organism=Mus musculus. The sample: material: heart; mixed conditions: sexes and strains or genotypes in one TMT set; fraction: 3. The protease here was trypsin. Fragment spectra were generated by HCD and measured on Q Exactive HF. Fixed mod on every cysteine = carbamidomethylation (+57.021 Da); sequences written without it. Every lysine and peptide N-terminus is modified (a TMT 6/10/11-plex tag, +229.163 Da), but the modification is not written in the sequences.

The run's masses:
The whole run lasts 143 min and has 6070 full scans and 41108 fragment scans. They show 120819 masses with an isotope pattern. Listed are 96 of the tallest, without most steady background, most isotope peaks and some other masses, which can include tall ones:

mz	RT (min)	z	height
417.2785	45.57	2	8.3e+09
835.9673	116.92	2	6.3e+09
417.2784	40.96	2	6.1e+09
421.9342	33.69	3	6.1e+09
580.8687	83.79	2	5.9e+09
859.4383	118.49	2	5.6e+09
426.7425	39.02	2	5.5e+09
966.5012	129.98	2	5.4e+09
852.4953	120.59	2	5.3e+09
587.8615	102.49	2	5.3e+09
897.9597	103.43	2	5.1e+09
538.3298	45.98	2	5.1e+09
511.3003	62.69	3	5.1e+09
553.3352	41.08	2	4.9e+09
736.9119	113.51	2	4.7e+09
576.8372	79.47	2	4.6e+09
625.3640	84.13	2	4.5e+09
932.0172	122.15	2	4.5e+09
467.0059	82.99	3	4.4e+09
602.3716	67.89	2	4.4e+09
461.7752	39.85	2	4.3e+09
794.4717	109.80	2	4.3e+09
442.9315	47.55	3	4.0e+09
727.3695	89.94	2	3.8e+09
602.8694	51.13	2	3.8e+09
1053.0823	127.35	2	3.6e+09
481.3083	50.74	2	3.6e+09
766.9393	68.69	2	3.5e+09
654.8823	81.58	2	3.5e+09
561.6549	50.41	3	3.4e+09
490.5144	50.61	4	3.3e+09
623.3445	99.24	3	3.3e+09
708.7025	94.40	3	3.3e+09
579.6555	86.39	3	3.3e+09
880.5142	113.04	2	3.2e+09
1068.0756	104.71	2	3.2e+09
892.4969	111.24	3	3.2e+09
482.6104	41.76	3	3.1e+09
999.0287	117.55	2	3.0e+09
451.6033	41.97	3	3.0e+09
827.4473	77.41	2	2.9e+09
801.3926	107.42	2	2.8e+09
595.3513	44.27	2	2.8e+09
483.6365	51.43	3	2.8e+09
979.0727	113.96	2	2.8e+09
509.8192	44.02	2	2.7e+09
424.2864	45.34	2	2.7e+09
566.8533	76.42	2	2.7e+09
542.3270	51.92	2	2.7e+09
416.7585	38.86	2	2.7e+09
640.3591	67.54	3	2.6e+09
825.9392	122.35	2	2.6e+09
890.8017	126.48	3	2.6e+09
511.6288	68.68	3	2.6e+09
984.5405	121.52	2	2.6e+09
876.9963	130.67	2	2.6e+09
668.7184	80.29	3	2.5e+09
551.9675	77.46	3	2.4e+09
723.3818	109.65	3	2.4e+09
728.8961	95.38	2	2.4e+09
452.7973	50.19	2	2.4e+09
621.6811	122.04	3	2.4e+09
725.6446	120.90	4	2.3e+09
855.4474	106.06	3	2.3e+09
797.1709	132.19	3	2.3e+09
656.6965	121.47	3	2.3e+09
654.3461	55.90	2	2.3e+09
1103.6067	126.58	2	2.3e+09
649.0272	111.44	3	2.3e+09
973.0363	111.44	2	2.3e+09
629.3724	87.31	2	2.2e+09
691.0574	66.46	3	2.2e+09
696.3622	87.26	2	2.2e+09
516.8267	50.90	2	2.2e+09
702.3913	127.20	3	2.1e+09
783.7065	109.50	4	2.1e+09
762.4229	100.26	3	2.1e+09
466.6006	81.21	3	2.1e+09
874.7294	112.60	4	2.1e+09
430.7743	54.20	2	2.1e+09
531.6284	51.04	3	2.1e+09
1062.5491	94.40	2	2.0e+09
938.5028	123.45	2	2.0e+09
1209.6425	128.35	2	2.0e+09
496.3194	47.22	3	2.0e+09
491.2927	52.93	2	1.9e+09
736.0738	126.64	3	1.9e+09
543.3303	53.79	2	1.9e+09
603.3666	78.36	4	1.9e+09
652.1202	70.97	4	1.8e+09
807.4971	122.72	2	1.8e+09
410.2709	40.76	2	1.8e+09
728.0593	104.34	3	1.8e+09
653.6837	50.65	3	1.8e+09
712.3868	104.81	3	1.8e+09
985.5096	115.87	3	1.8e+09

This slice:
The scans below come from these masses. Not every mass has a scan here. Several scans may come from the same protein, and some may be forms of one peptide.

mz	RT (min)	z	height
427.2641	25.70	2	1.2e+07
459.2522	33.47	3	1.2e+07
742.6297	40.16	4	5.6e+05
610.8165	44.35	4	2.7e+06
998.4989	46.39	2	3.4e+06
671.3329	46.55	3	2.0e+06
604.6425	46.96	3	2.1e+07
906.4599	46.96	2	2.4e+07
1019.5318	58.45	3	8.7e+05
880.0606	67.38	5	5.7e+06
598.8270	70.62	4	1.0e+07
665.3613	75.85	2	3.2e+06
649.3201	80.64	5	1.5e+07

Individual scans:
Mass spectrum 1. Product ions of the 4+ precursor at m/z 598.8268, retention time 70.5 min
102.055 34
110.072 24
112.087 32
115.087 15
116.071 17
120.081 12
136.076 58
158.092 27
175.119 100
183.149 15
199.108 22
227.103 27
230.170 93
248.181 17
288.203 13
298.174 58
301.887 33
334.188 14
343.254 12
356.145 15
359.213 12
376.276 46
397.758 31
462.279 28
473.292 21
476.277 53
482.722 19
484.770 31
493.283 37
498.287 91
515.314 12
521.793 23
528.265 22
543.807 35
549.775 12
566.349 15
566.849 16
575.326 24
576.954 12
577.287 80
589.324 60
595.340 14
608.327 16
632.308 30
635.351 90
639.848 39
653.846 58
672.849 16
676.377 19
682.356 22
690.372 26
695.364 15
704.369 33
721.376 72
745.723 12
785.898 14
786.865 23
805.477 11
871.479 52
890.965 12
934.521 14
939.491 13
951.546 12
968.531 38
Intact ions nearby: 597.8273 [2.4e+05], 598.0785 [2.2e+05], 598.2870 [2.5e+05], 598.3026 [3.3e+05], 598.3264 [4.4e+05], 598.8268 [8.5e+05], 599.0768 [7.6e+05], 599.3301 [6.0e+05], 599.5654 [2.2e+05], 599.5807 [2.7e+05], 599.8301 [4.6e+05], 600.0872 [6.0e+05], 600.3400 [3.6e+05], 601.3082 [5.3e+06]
Sequence: ERPPIEPEETPPRPSLYR
Conf.: 0.99
Protein: Acylglycerol kinase, mitochondrial (Agk, Q9ESW4)
Labelled peaks:
mz,ion
175.119,y1
230.170,tag ion
498.287,b2-NH3
635.351,y5
721.376,y12^2
589.324,b8^2
136.076,imm(Y)
653.846,b9^2
298.174,b3-NH3^2
476.277,b6^2
871.479,y7-NH3
968.531,y8-NH3
493.283,y8^2
543.807,y9^2
102.055,imm(E)
704.369,b10^2
112.087,imm(R-NH3)
484.770,y8-NH3^2
158.092,y1-NH3
227.103,internal EP
199.108,internal TP
608.327,y10^2
672.849,y11^2
356.145,internal EPE
695.364,b10-H2O^2
934.521,b6-NH3
595.340,b3-NH3
785.898,y13^2
939.491,y16^2
359.213,b1
951.546,b6
515.314,b2
890.965,y15^2
805.477,b5-NH3

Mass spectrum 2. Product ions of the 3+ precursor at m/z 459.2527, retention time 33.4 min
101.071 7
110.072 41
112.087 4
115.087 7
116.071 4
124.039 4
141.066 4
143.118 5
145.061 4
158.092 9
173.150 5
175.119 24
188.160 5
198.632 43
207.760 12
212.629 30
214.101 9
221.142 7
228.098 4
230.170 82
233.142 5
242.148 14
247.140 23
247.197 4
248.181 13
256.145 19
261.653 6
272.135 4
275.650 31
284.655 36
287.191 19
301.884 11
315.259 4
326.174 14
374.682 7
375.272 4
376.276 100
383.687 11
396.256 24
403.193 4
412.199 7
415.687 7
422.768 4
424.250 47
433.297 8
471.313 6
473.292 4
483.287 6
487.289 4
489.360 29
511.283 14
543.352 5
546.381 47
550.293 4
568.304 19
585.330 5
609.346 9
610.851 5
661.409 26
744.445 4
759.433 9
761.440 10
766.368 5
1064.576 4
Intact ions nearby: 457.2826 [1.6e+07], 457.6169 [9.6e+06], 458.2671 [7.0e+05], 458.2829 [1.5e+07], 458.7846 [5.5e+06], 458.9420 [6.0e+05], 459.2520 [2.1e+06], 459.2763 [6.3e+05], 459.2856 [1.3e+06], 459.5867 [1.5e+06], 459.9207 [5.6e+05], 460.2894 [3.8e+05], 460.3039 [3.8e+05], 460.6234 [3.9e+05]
Sequence: GHSGM[+15.9949]DGLK
Conf.: 0.99
Protein: Collagen alpha-2(I) chain (Col1a2, Q01149)
Labelled peaks:
mz,ion
376.276,y1
230.170,tag ion
546.381,y3
424.250,b2
110.072,imm(H)
284.655,b4^2
275.650,b4-H2O^2
212.629,b2^2
489.360,y2
661.409,y4
396.256,a2
247.140,b3-H2O^2
568.304,b4
287.191,b1
256.145,b3^2
511.283,b3
415.687,b6^2
483.287,a3
766.368,b6-CH4SO
744.445,y5-CH4SO
145.061,internal SG
550.293,b4-H2O

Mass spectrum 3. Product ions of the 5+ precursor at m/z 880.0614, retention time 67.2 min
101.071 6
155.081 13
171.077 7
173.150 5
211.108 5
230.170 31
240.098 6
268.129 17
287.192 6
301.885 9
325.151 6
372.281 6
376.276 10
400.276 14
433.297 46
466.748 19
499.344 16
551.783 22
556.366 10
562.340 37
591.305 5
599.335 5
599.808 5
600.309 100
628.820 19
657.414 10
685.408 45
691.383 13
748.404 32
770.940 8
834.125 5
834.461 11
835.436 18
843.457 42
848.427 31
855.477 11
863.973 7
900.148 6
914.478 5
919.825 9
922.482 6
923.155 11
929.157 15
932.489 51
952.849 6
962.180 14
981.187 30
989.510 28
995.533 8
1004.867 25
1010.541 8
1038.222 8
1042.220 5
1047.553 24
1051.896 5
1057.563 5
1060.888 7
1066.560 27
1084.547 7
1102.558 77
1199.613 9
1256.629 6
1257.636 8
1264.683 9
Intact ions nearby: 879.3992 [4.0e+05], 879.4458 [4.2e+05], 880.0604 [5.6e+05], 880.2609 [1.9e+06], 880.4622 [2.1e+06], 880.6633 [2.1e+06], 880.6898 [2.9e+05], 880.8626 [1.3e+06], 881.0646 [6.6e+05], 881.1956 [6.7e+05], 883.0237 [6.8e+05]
Sequence: GLVGEP[+15.9949]GP[+15.9949]AGSKGESGNKGEP[+15.9949]GSVGAQGPP[+15.9949]GPSGEEGK
Conf.: 0.75
Protein: Collagen alpha-2(I) chain (Col1a2, Q01149), if the peptide is right
Labelled peaks:
mz,ion
600.309,y10^2
1102.558,y9
932.489,y7
433.297,y2
685.408,b5
843.457,b20^3
562.340,y3
748.404,y5
230.170,tag ion
981.187,b25^3
989.510,y8
1066.560,b28^3
1004.867,b26^3
1047.553,b27^3
551.783,y9^2
466.748,y7^2
628.820,y11^2
835.436,y6
268.129,internal GPP[+15.9949]
499.344,b3
929.157,b23^3
400.276,b2
962.180,b24^3
155.081,internal GP
691.383,y4
855.477,b7
376.276,y1
657.414,a5
556.366,b4
1199.613,y10
1264.683,b20^2
1257.636,y11+i
770.940,b12^2
1084.547,y9-H2O
863.973,b14^2
171.077,internal P[+15.9949]G
325.151,internal GPP[+15.9949]G
101.071,imm(Q)
900.148,b22^3
1256.629,y11
372.281,a2
287.192,b1
591.305,y10-H2O^2
211.108,internal PP[+15.9949]
914.478,y7-H2O

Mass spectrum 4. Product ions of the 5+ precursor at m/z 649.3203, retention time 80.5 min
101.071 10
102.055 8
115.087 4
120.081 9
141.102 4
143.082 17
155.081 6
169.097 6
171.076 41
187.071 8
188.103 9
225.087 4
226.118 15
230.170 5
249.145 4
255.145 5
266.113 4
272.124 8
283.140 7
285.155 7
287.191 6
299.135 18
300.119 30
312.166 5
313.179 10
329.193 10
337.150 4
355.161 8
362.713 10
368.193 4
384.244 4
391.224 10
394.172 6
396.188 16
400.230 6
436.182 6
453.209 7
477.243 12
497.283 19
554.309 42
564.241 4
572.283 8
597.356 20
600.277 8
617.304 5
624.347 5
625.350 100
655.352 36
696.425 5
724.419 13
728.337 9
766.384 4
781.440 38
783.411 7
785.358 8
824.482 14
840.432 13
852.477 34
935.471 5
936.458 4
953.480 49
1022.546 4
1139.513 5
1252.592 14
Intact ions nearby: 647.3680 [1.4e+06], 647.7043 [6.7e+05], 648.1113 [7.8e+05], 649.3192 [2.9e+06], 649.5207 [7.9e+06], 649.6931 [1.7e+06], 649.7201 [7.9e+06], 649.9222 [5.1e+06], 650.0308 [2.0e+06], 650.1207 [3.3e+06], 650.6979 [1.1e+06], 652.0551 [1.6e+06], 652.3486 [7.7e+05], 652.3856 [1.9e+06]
Sequence: GPP[+15.9949]GAVGAP[+15.9949]GPQGFQGPAGEP[+15.9949]GEP[+15.9949]GQTGPAGPR
Conf.: 0.70
Protein: Collagen alpha-2(I) chain (Col1a2, Q01149), if the peptide is right
Labelled peaks:
mz,ion
625.350,b5
953.480,y10
554.309,b4
171.076,internal P[+15.9949]G
781.440,b7
655.352,y7
852.477,b8
300.119,internal GEP[+15.9949]
597.356,a5
299.135,internal P[+15.9949]GQ
143.082,internal P[+15.9949]G-CO
396.188,internal P[+15.9949]GPQ
226.118,internal PQ
1252.592,y13
824.482,a8
724.419,b6
840.432,y9
477.243,y10^2
101.071,imm(Q)
329.193,y3
120.081,imm(F)
187.071,internal GE
600.277,internal P[+15.9949]GPQGF
355.161,internal PAGE
102.055,imm(E)
453.209,internal P[+15.9949]GPQG
283.140,internal GPQ
783.411,y8
285.155,internal GAVG
169.097,internal PA
287.191,b1
155.081,internal GP
400.230,y4
935.471,y10-H2O
255.145,y2-NH3
230.170,tag ion
312.166,y3-NH3
696.425,a6
249.145,y5^2
1022.546,b10
766.384,y8-NH3
936.458,y10-NH3
384.244,b2
141.102,internal PA-CO

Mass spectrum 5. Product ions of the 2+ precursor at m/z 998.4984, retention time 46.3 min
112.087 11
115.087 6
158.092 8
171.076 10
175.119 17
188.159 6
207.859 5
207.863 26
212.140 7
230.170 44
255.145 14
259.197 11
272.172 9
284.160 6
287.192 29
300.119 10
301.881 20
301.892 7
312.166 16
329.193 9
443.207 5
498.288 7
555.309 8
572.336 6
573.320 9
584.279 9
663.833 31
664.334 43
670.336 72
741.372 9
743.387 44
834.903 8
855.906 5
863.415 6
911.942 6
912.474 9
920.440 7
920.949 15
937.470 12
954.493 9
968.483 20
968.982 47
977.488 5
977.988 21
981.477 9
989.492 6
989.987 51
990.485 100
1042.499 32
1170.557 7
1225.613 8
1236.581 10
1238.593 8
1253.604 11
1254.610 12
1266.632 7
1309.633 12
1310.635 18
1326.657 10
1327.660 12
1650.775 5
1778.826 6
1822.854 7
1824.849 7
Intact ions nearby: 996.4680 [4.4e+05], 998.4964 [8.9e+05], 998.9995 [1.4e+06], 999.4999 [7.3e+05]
Sequence: GPNGDAGRP[+15.9949]GEP[+15.9949]GLMGPR
Conf.: 0.70
Protein: Collagen alpha-2(I) chain (Col1a2, Q01149), if the peptide is right
Labelled peaks:
mz,ion
990.485,parent-NH3^2+i
670.336,b5
989.987,parent-NH3^2
230.170,tag ion
743.387,y7
664.334,y13^2+i
1042.499,y10
663.833,y13^2
287.192,b1
1310.635,y13-NH3+i
175.119,y1
312.166,y3-NH3
255.145,y2-NH3
1327.660,y13+i
1254.610,b11+i
937.470,b8-NH3
1309.633,y13-NH3
1253.604,b11
112.087,imm(R-NH3)
259.197,a1
300.119,internal P[+15.9949]GE
171.076,internal P[+15.9949]G
1326.657,y13
1236.581,b11-NH3
741.372,b6
573.320,y5
272.172,y2
954.493,b8
329.193,y3
1225.613,a11
1238.593,y12-NH3
158.092,y1-NH3
555.309,b4
498.288,b3
989.492,parent-H2O^2
284.160,internal P[+15.9949]GL
443.207,y4-NH3
1650.775,b15-NH3

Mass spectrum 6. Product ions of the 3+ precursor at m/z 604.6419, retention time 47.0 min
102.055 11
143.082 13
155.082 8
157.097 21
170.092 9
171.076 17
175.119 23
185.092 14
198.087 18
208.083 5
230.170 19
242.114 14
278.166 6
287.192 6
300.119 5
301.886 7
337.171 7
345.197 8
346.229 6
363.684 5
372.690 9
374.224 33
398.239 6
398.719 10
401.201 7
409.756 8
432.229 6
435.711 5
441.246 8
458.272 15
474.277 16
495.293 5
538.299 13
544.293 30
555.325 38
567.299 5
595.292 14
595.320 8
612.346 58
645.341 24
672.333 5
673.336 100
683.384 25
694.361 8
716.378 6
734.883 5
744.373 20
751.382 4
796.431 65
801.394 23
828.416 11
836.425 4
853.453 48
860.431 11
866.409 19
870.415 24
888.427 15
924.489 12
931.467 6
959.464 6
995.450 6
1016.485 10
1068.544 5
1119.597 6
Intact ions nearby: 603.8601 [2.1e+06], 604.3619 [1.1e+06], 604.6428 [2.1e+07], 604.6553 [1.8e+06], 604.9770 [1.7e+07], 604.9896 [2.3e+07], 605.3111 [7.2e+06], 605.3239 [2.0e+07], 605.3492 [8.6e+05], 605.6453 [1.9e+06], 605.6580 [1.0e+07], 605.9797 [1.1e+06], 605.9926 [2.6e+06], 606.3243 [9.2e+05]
Sequence: GSP[+15.9949]GEAGSAGP[+15.9949]AGPP[+15.9949]GLR
Conf.: 0.75
Protein: Collagen alpha-2(I) chain (Col1a2, Q01149), if the peptide is right
Labelled peaks:
mz,ion
673.336,b5
796.431,y8
612.346,y6
853.453,y9
555.325,y5
374.224,b2
544.293,b4
683.384,y7
870.415,b8-H2O
645.341,a5
175.119,y1
801.394,b7
157.097,internal P[+15.9949]A-CO
744.373,b6
230.170,tag ion
171.076,internal P[+15.9949]G
888.427,b8
458.272,y4
242.114,internal AGP[+15.9949]
185.092,internal P[+15.9949]A
143.082,internal P[+15.9949]G-CO
538.299,y5-NH3
924.489,y10
102.055,imm(E)
860.431,a8
1016.485,b10
398.719,y8^2
595.320,y6-NH3
441.246,y4-NH3
155.082,internal GP
959.464,b9
716.378,a6
278.166,y5^2
346.229,a2
287.192,b1
931.467,a9
1068.544,y12
300.119,internal P[+15.9949]GE
836.425,y9-NH3

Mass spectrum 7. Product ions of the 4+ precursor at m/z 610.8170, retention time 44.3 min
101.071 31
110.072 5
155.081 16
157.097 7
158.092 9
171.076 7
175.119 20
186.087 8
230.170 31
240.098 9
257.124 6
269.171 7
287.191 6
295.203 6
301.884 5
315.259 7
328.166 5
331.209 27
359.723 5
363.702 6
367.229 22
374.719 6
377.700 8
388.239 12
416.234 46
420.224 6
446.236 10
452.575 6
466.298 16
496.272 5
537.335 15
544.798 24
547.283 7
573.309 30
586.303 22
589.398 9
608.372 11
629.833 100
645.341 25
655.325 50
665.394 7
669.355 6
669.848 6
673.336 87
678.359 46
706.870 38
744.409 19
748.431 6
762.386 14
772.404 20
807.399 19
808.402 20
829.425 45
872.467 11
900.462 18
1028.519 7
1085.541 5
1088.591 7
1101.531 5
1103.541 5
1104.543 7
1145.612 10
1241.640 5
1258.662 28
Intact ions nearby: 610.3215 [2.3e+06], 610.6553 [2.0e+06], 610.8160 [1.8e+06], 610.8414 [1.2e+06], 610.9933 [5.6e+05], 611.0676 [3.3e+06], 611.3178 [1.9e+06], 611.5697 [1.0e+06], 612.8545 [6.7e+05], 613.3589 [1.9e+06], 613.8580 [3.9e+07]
Sequence: GEP[+15.9949]GSVGAQGPP[+15.9949]GPSGEEGKR
Conf.: 0.75
Protein: Collagen alpha-2(I) chain (Col1a2, Q01149), if the peptide is right
Labelled peaks:
mz,ion
629.833,y10^2
673.336,b5
655.325,b5-H2O
416.234,b2
678.359,y11^2
829.425,b7
706.870,y12^2
230.170,tag ion
101.071,imm(Q)
573.309,y9^2
1258.662,y10
645.341,a5
544.798,y8^2
586.303,b4
175.119,y1
772.404,b6
744.409,a6
900.462,b8
155.081,internal GP
762.386,y13-NH3^2
388.239,a2
872.467,a8
1145.612,y9
589.398,y3
158.092,y1-NH3
186.087,internal QG
1028.519,b9
157.097,internal VG
171.076,internal P[+15.9949]G
1088.591,y8
295.203,y3^2
420.224,y10^3
669.848,y11-NH3^2
287.191,b1
452.575,y11^3
257.124,internal GAQ
669.355,y11-H2O^2
1085.541,b10
359.723,y4^2
1241.640,y10-NH3
496.272,y7^2

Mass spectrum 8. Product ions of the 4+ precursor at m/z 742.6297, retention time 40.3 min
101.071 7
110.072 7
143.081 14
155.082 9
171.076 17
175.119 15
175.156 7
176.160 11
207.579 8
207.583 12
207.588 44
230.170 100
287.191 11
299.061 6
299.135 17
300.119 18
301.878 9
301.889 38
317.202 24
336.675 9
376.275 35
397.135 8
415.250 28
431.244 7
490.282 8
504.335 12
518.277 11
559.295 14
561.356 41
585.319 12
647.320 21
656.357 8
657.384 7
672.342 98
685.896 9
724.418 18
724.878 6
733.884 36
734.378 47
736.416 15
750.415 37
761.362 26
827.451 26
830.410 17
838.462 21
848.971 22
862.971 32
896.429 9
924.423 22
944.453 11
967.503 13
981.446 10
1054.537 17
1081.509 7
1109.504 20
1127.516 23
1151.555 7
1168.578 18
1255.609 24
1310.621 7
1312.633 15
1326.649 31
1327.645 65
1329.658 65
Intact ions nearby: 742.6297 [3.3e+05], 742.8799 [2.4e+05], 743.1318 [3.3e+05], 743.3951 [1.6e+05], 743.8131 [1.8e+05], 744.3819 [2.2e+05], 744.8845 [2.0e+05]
Sequence: GQP[+15.9949]GAQGVKGEP[+15.9949]GAP[+15.9949]GENGTP[+15.9949]GQAGAR
Conf.: 0.40
Protein: Collagen alpha-2(I) chain (Col1a2, Q01149), if the peptide is right
Labelled peaks:
mz,ion
230.170,tag ion
672.342,y7
862.971,b14^2
415.250,b2
827.451,b13^2
300.119,internal GEP[+15.9949]
830.410,y9
299.135,internal QP[+15.9949]G
175.119,y1
559.295,y6
585.319,b4
944.453,y10
287.191,b1
336.675,y7^2
656.357,b5
101.071,imm(Q)

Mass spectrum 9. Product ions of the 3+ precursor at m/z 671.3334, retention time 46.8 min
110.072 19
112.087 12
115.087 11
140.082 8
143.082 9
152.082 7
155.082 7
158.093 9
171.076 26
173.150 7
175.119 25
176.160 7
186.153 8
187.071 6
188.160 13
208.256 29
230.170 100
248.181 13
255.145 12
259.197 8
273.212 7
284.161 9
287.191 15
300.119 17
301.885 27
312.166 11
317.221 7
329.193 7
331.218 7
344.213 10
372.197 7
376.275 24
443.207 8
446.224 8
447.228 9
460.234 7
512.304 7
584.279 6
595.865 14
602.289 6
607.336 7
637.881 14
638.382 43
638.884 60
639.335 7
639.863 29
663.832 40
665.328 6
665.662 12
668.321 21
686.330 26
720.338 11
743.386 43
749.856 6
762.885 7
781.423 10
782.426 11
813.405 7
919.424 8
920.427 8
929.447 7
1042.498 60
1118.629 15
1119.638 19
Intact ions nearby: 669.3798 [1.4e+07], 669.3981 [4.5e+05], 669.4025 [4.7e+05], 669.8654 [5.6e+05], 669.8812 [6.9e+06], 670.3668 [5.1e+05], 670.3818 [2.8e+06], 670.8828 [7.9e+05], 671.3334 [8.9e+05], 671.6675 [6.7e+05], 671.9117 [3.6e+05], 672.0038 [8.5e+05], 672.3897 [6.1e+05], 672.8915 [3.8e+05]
Sequence: GP[+15.9949]NGDAGRP[+15.9949]GEP[+15.9949]GLMGPR
Conf.: 0.70
Protein: Collagen alpha-2(I) chain (Col1a2, Q01149), if the peptide is right
Labelled peaks:
mz,ion
230.170,tag ion
1042.498,y10
743.386,y7
663.832,y13^2
686.330,b5
175.119,y1
668.321,b5-H2O
300.119,internal P[+15.9949]GE
287.191,b1
665.662,parent-NH3^3
255.145,y2-NH3
112.087,imm(R-NH3)
312.166,y3-NH3
720.338,b13^2
284.161,internal P[+15.9949]GL
158.093,y1-NH3
259.197,a1
443.207,y4-NH3
372.197,y7^2
329.193,y3
460.234,y4
929.447,y9
749.856,y15^2
665.328,parent-H2O^3

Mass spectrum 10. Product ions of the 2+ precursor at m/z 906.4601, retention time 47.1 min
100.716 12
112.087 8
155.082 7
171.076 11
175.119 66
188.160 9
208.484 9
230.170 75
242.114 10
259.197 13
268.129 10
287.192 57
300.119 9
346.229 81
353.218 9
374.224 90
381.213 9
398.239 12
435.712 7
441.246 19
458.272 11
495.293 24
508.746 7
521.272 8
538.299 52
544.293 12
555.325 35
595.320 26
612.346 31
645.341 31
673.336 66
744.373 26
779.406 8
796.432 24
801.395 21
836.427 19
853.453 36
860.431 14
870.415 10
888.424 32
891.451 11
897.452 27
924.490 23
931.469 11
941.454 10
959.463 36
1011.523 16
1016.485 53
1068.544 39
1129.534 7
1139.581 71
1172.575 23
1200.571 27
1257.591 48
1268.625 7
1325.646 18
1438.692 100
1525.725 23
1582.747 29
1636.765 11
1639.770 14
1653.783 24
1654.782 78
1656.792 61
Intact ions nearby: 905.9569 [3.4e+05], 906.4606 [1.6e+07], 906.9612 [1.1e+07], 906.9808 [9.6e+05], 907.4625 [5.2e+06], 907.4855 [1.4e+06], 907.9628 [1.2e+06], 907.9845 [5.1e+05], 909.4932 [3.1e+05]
Sequence: GSP[+15.9949]GEAGSAGP[+15.9949]AGPP[+15.9949]GLR
Conf.: 0.75
Protein: Collagen alpha-2(I) chain (Col1a2, Q01149), if the peptide is right
Labelled peaks:
mz,ion
1438.692,y16
374.224,b2
346.229,a2
230.170,tag ion
1139.581,y13
673.336,b5
175.119,y1
287.192,b1
1016.485,b10
538.299,y5-NH3
1257.591,b13
1068.544,y12
853.453,y9
959.463,b9
555.325,y5
888.424,b8
645.341,a5
612.346,y6
897.452,parent-H2O^2
1200.571,b12
595.320,y6-NH3
744.373,b6
796.432,y8
924.490,y10
1525.725,y17
1172.575,a12
801.395,b7
441.246,y4-NH3
836.427,y9-NH3
1325.646,y15
1011.523,y11
860.431,a8
259.197,a1
544.293,b4
458.272,y4
171.076,internal P[+15.9949]G
931.469,a9
242.114,internal AGP[+15.9949]
941.454,b9-H2O
268.129,internal GPP[+15.9949]
870.415,b8-H2O
300.119,internal P[+15.9949]GE
381.213,internal PP[+15.9949]GL
112.087,imm(R-NH3)
779.406,y8-NH3
1129.534,b11
1268.625,y14
155.082,internal GP

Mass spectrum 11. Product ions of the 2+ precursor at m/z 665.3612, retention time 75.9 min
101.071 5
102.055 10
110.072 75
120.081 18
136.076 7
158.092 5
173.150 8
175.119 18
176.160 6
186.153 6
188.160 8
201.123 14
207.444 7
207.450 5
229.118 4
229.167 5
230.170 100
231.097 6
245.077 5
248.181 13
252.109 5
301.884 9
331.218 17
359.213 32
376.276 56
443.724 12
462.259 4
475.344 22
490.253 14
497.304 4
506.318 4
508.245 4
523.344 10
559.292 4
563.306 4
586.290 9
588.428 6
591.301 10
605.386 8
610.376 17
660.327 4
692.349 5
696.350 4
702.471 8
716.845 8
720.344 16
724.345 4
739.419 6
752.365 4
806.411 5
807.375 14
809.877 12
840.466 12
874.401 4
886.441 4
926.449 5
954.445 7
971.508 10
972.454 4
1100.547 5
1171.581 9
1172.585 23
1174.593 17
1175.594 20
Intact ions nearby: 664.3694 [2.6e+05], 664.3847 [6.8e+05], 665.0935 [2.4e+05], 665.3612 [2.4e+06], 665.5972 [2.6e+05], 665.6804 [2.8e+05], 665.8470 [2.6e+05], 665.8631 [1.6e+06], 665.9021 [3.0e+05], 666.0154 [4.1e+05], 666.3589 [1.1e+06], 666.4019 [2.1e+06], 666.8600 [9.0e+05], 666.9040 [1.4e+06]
Sequence: EMTESFK
Conf.: 0.99
Protein: E3 SUMO-protein ligase RanBP2 (Ranbp2, Q9ERU9)
Labelled peaks:
mz,ion
230.170,tag ion
376.276,y1
359.213,b1
120.081,imm(F)
331.218,a1
610.376,y3
720.344,b4
807.375,b5
490.253,b2
840.466,y5
102.055,imm(E)
591.301,b3
523.344,y2
971.508,y6
954.445,b6
739.419,y4
926.449,a6
692.349,a4
563.306,a3
462.259,a2
506.318,y2-NH3

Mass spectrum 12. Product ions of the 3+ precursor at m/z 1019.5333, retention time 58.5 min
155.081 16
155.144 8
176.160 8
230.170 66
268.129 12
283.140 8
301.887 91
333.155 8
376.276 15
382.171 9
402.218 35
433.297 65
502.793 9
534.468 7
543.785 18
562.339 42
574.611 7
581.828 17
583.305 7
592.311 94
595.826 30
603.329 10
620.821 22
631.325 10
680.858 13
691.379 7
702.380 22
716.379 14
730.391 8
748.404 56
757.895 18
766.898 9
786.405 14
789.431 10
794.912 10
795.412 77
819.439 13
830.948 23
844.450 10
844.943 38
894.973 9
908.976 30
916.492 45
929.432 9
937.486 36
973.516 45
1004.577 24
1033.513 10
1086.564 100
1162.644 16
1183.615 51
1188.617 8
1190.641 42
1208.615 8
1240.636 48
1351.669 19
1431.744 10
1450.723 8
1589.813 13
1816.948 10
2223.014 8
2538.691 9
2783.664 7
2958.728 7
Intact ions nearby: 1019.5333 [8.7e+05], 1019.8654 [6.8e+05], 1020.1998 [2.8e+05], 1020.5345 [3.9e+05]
Sequence: GESGNKGEPGSVGAQGPPGPSGEEGK picked at isotope +3
Conf.: 0.85
Protein: Collagen alpha-2(I) chain (Col1a2, Q01149)
Labelled peaks:
mz,ion
1086.564,y9
592.311,y10^2
230.170,tag ion
433.297,y2
748.404,y5
1183.615,y10
1240.636,y11
562.339,y3
620.821,y11^2
1351.669,y12-NH3
543.785,y9^2
376.276,y1
283.140,internal QGP
730.391,y5-H2O
691.379,y4
583.305,y10-H2O^2

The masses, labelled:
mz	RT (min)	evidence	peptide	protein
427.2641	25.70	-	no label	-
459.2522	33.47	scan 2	GHSGM[+15.9949]DGLK	Col1a2
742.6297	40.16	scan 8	GQP[+15.9949]GAQGVKGEP[+15.9949]GAP[+15.9949]GENGTP[+15.9949]GQAGAR (only a guess)	Col1a2, if the peptide is right
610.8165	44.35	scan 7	GEP[+15.9949]GSVGAQGPP[+15.9949]GPSGEEGKR (uncertain)	Col1a2, if the peptide is right
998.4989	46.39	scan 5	GPNGDAGRP[+15.9949]GEP[+15.9949]GLMGPR (uncertain)	Col1a2, if the peptide is right
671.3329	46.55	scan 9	GP[+15.9949]NGDAGRP[+15.9949]GEP[+15.9949]GLMGPR (uncertain)	Col1a2, if the peptide is right
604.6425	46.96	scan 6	GSP[+15.9949]GEAGSAGP[+15.9949]AGPP[+15.9949]GLR (uncertain)	Col1a2, if the peptide is right
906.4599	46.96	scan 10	GSP[+15.9949]GEAGSAGP[+15.9949]AGPP[+15.9949]GLR (uncertain)	Col1a2, if the peptide is right
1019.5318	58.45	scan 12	GESGNKGEPGSVGAQGPPGPSGEEGK picked at isotope +3	Col1a2
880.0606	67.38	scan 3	GLVGEP[+15.9949]GP[+15.9949]AGSKGESGNKGEP[+15.9949]GSVGAQGPP[+15.9949]GPSGEEGK (uncertain)	Col1a2, if the peptide is right
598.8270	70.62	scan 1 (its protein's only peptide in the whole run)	ERPPIEPEETPPRPSLYR	Agk (rests on one peptide)
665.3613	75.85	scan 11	EMTESFK	Ranbp2
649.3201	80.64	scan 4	GPP[+15.9949]GAVGAP[+15.9949]GPQGFQGPAGEP[+15.9949]GEP[+15.9949]GQTGPAGPR (uncertain)	Col1a2, if the peptide is right

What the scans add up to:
- Scans 2 and 12: 2 peptides of Collagen alpha-2(I) chain (Col1a2, Q01149). These scans cover residues 187-195 and 361-386 of its 1372 residues. Scans 3, 4, 5, 6, 7, 8, 9 and 10 may belong here too.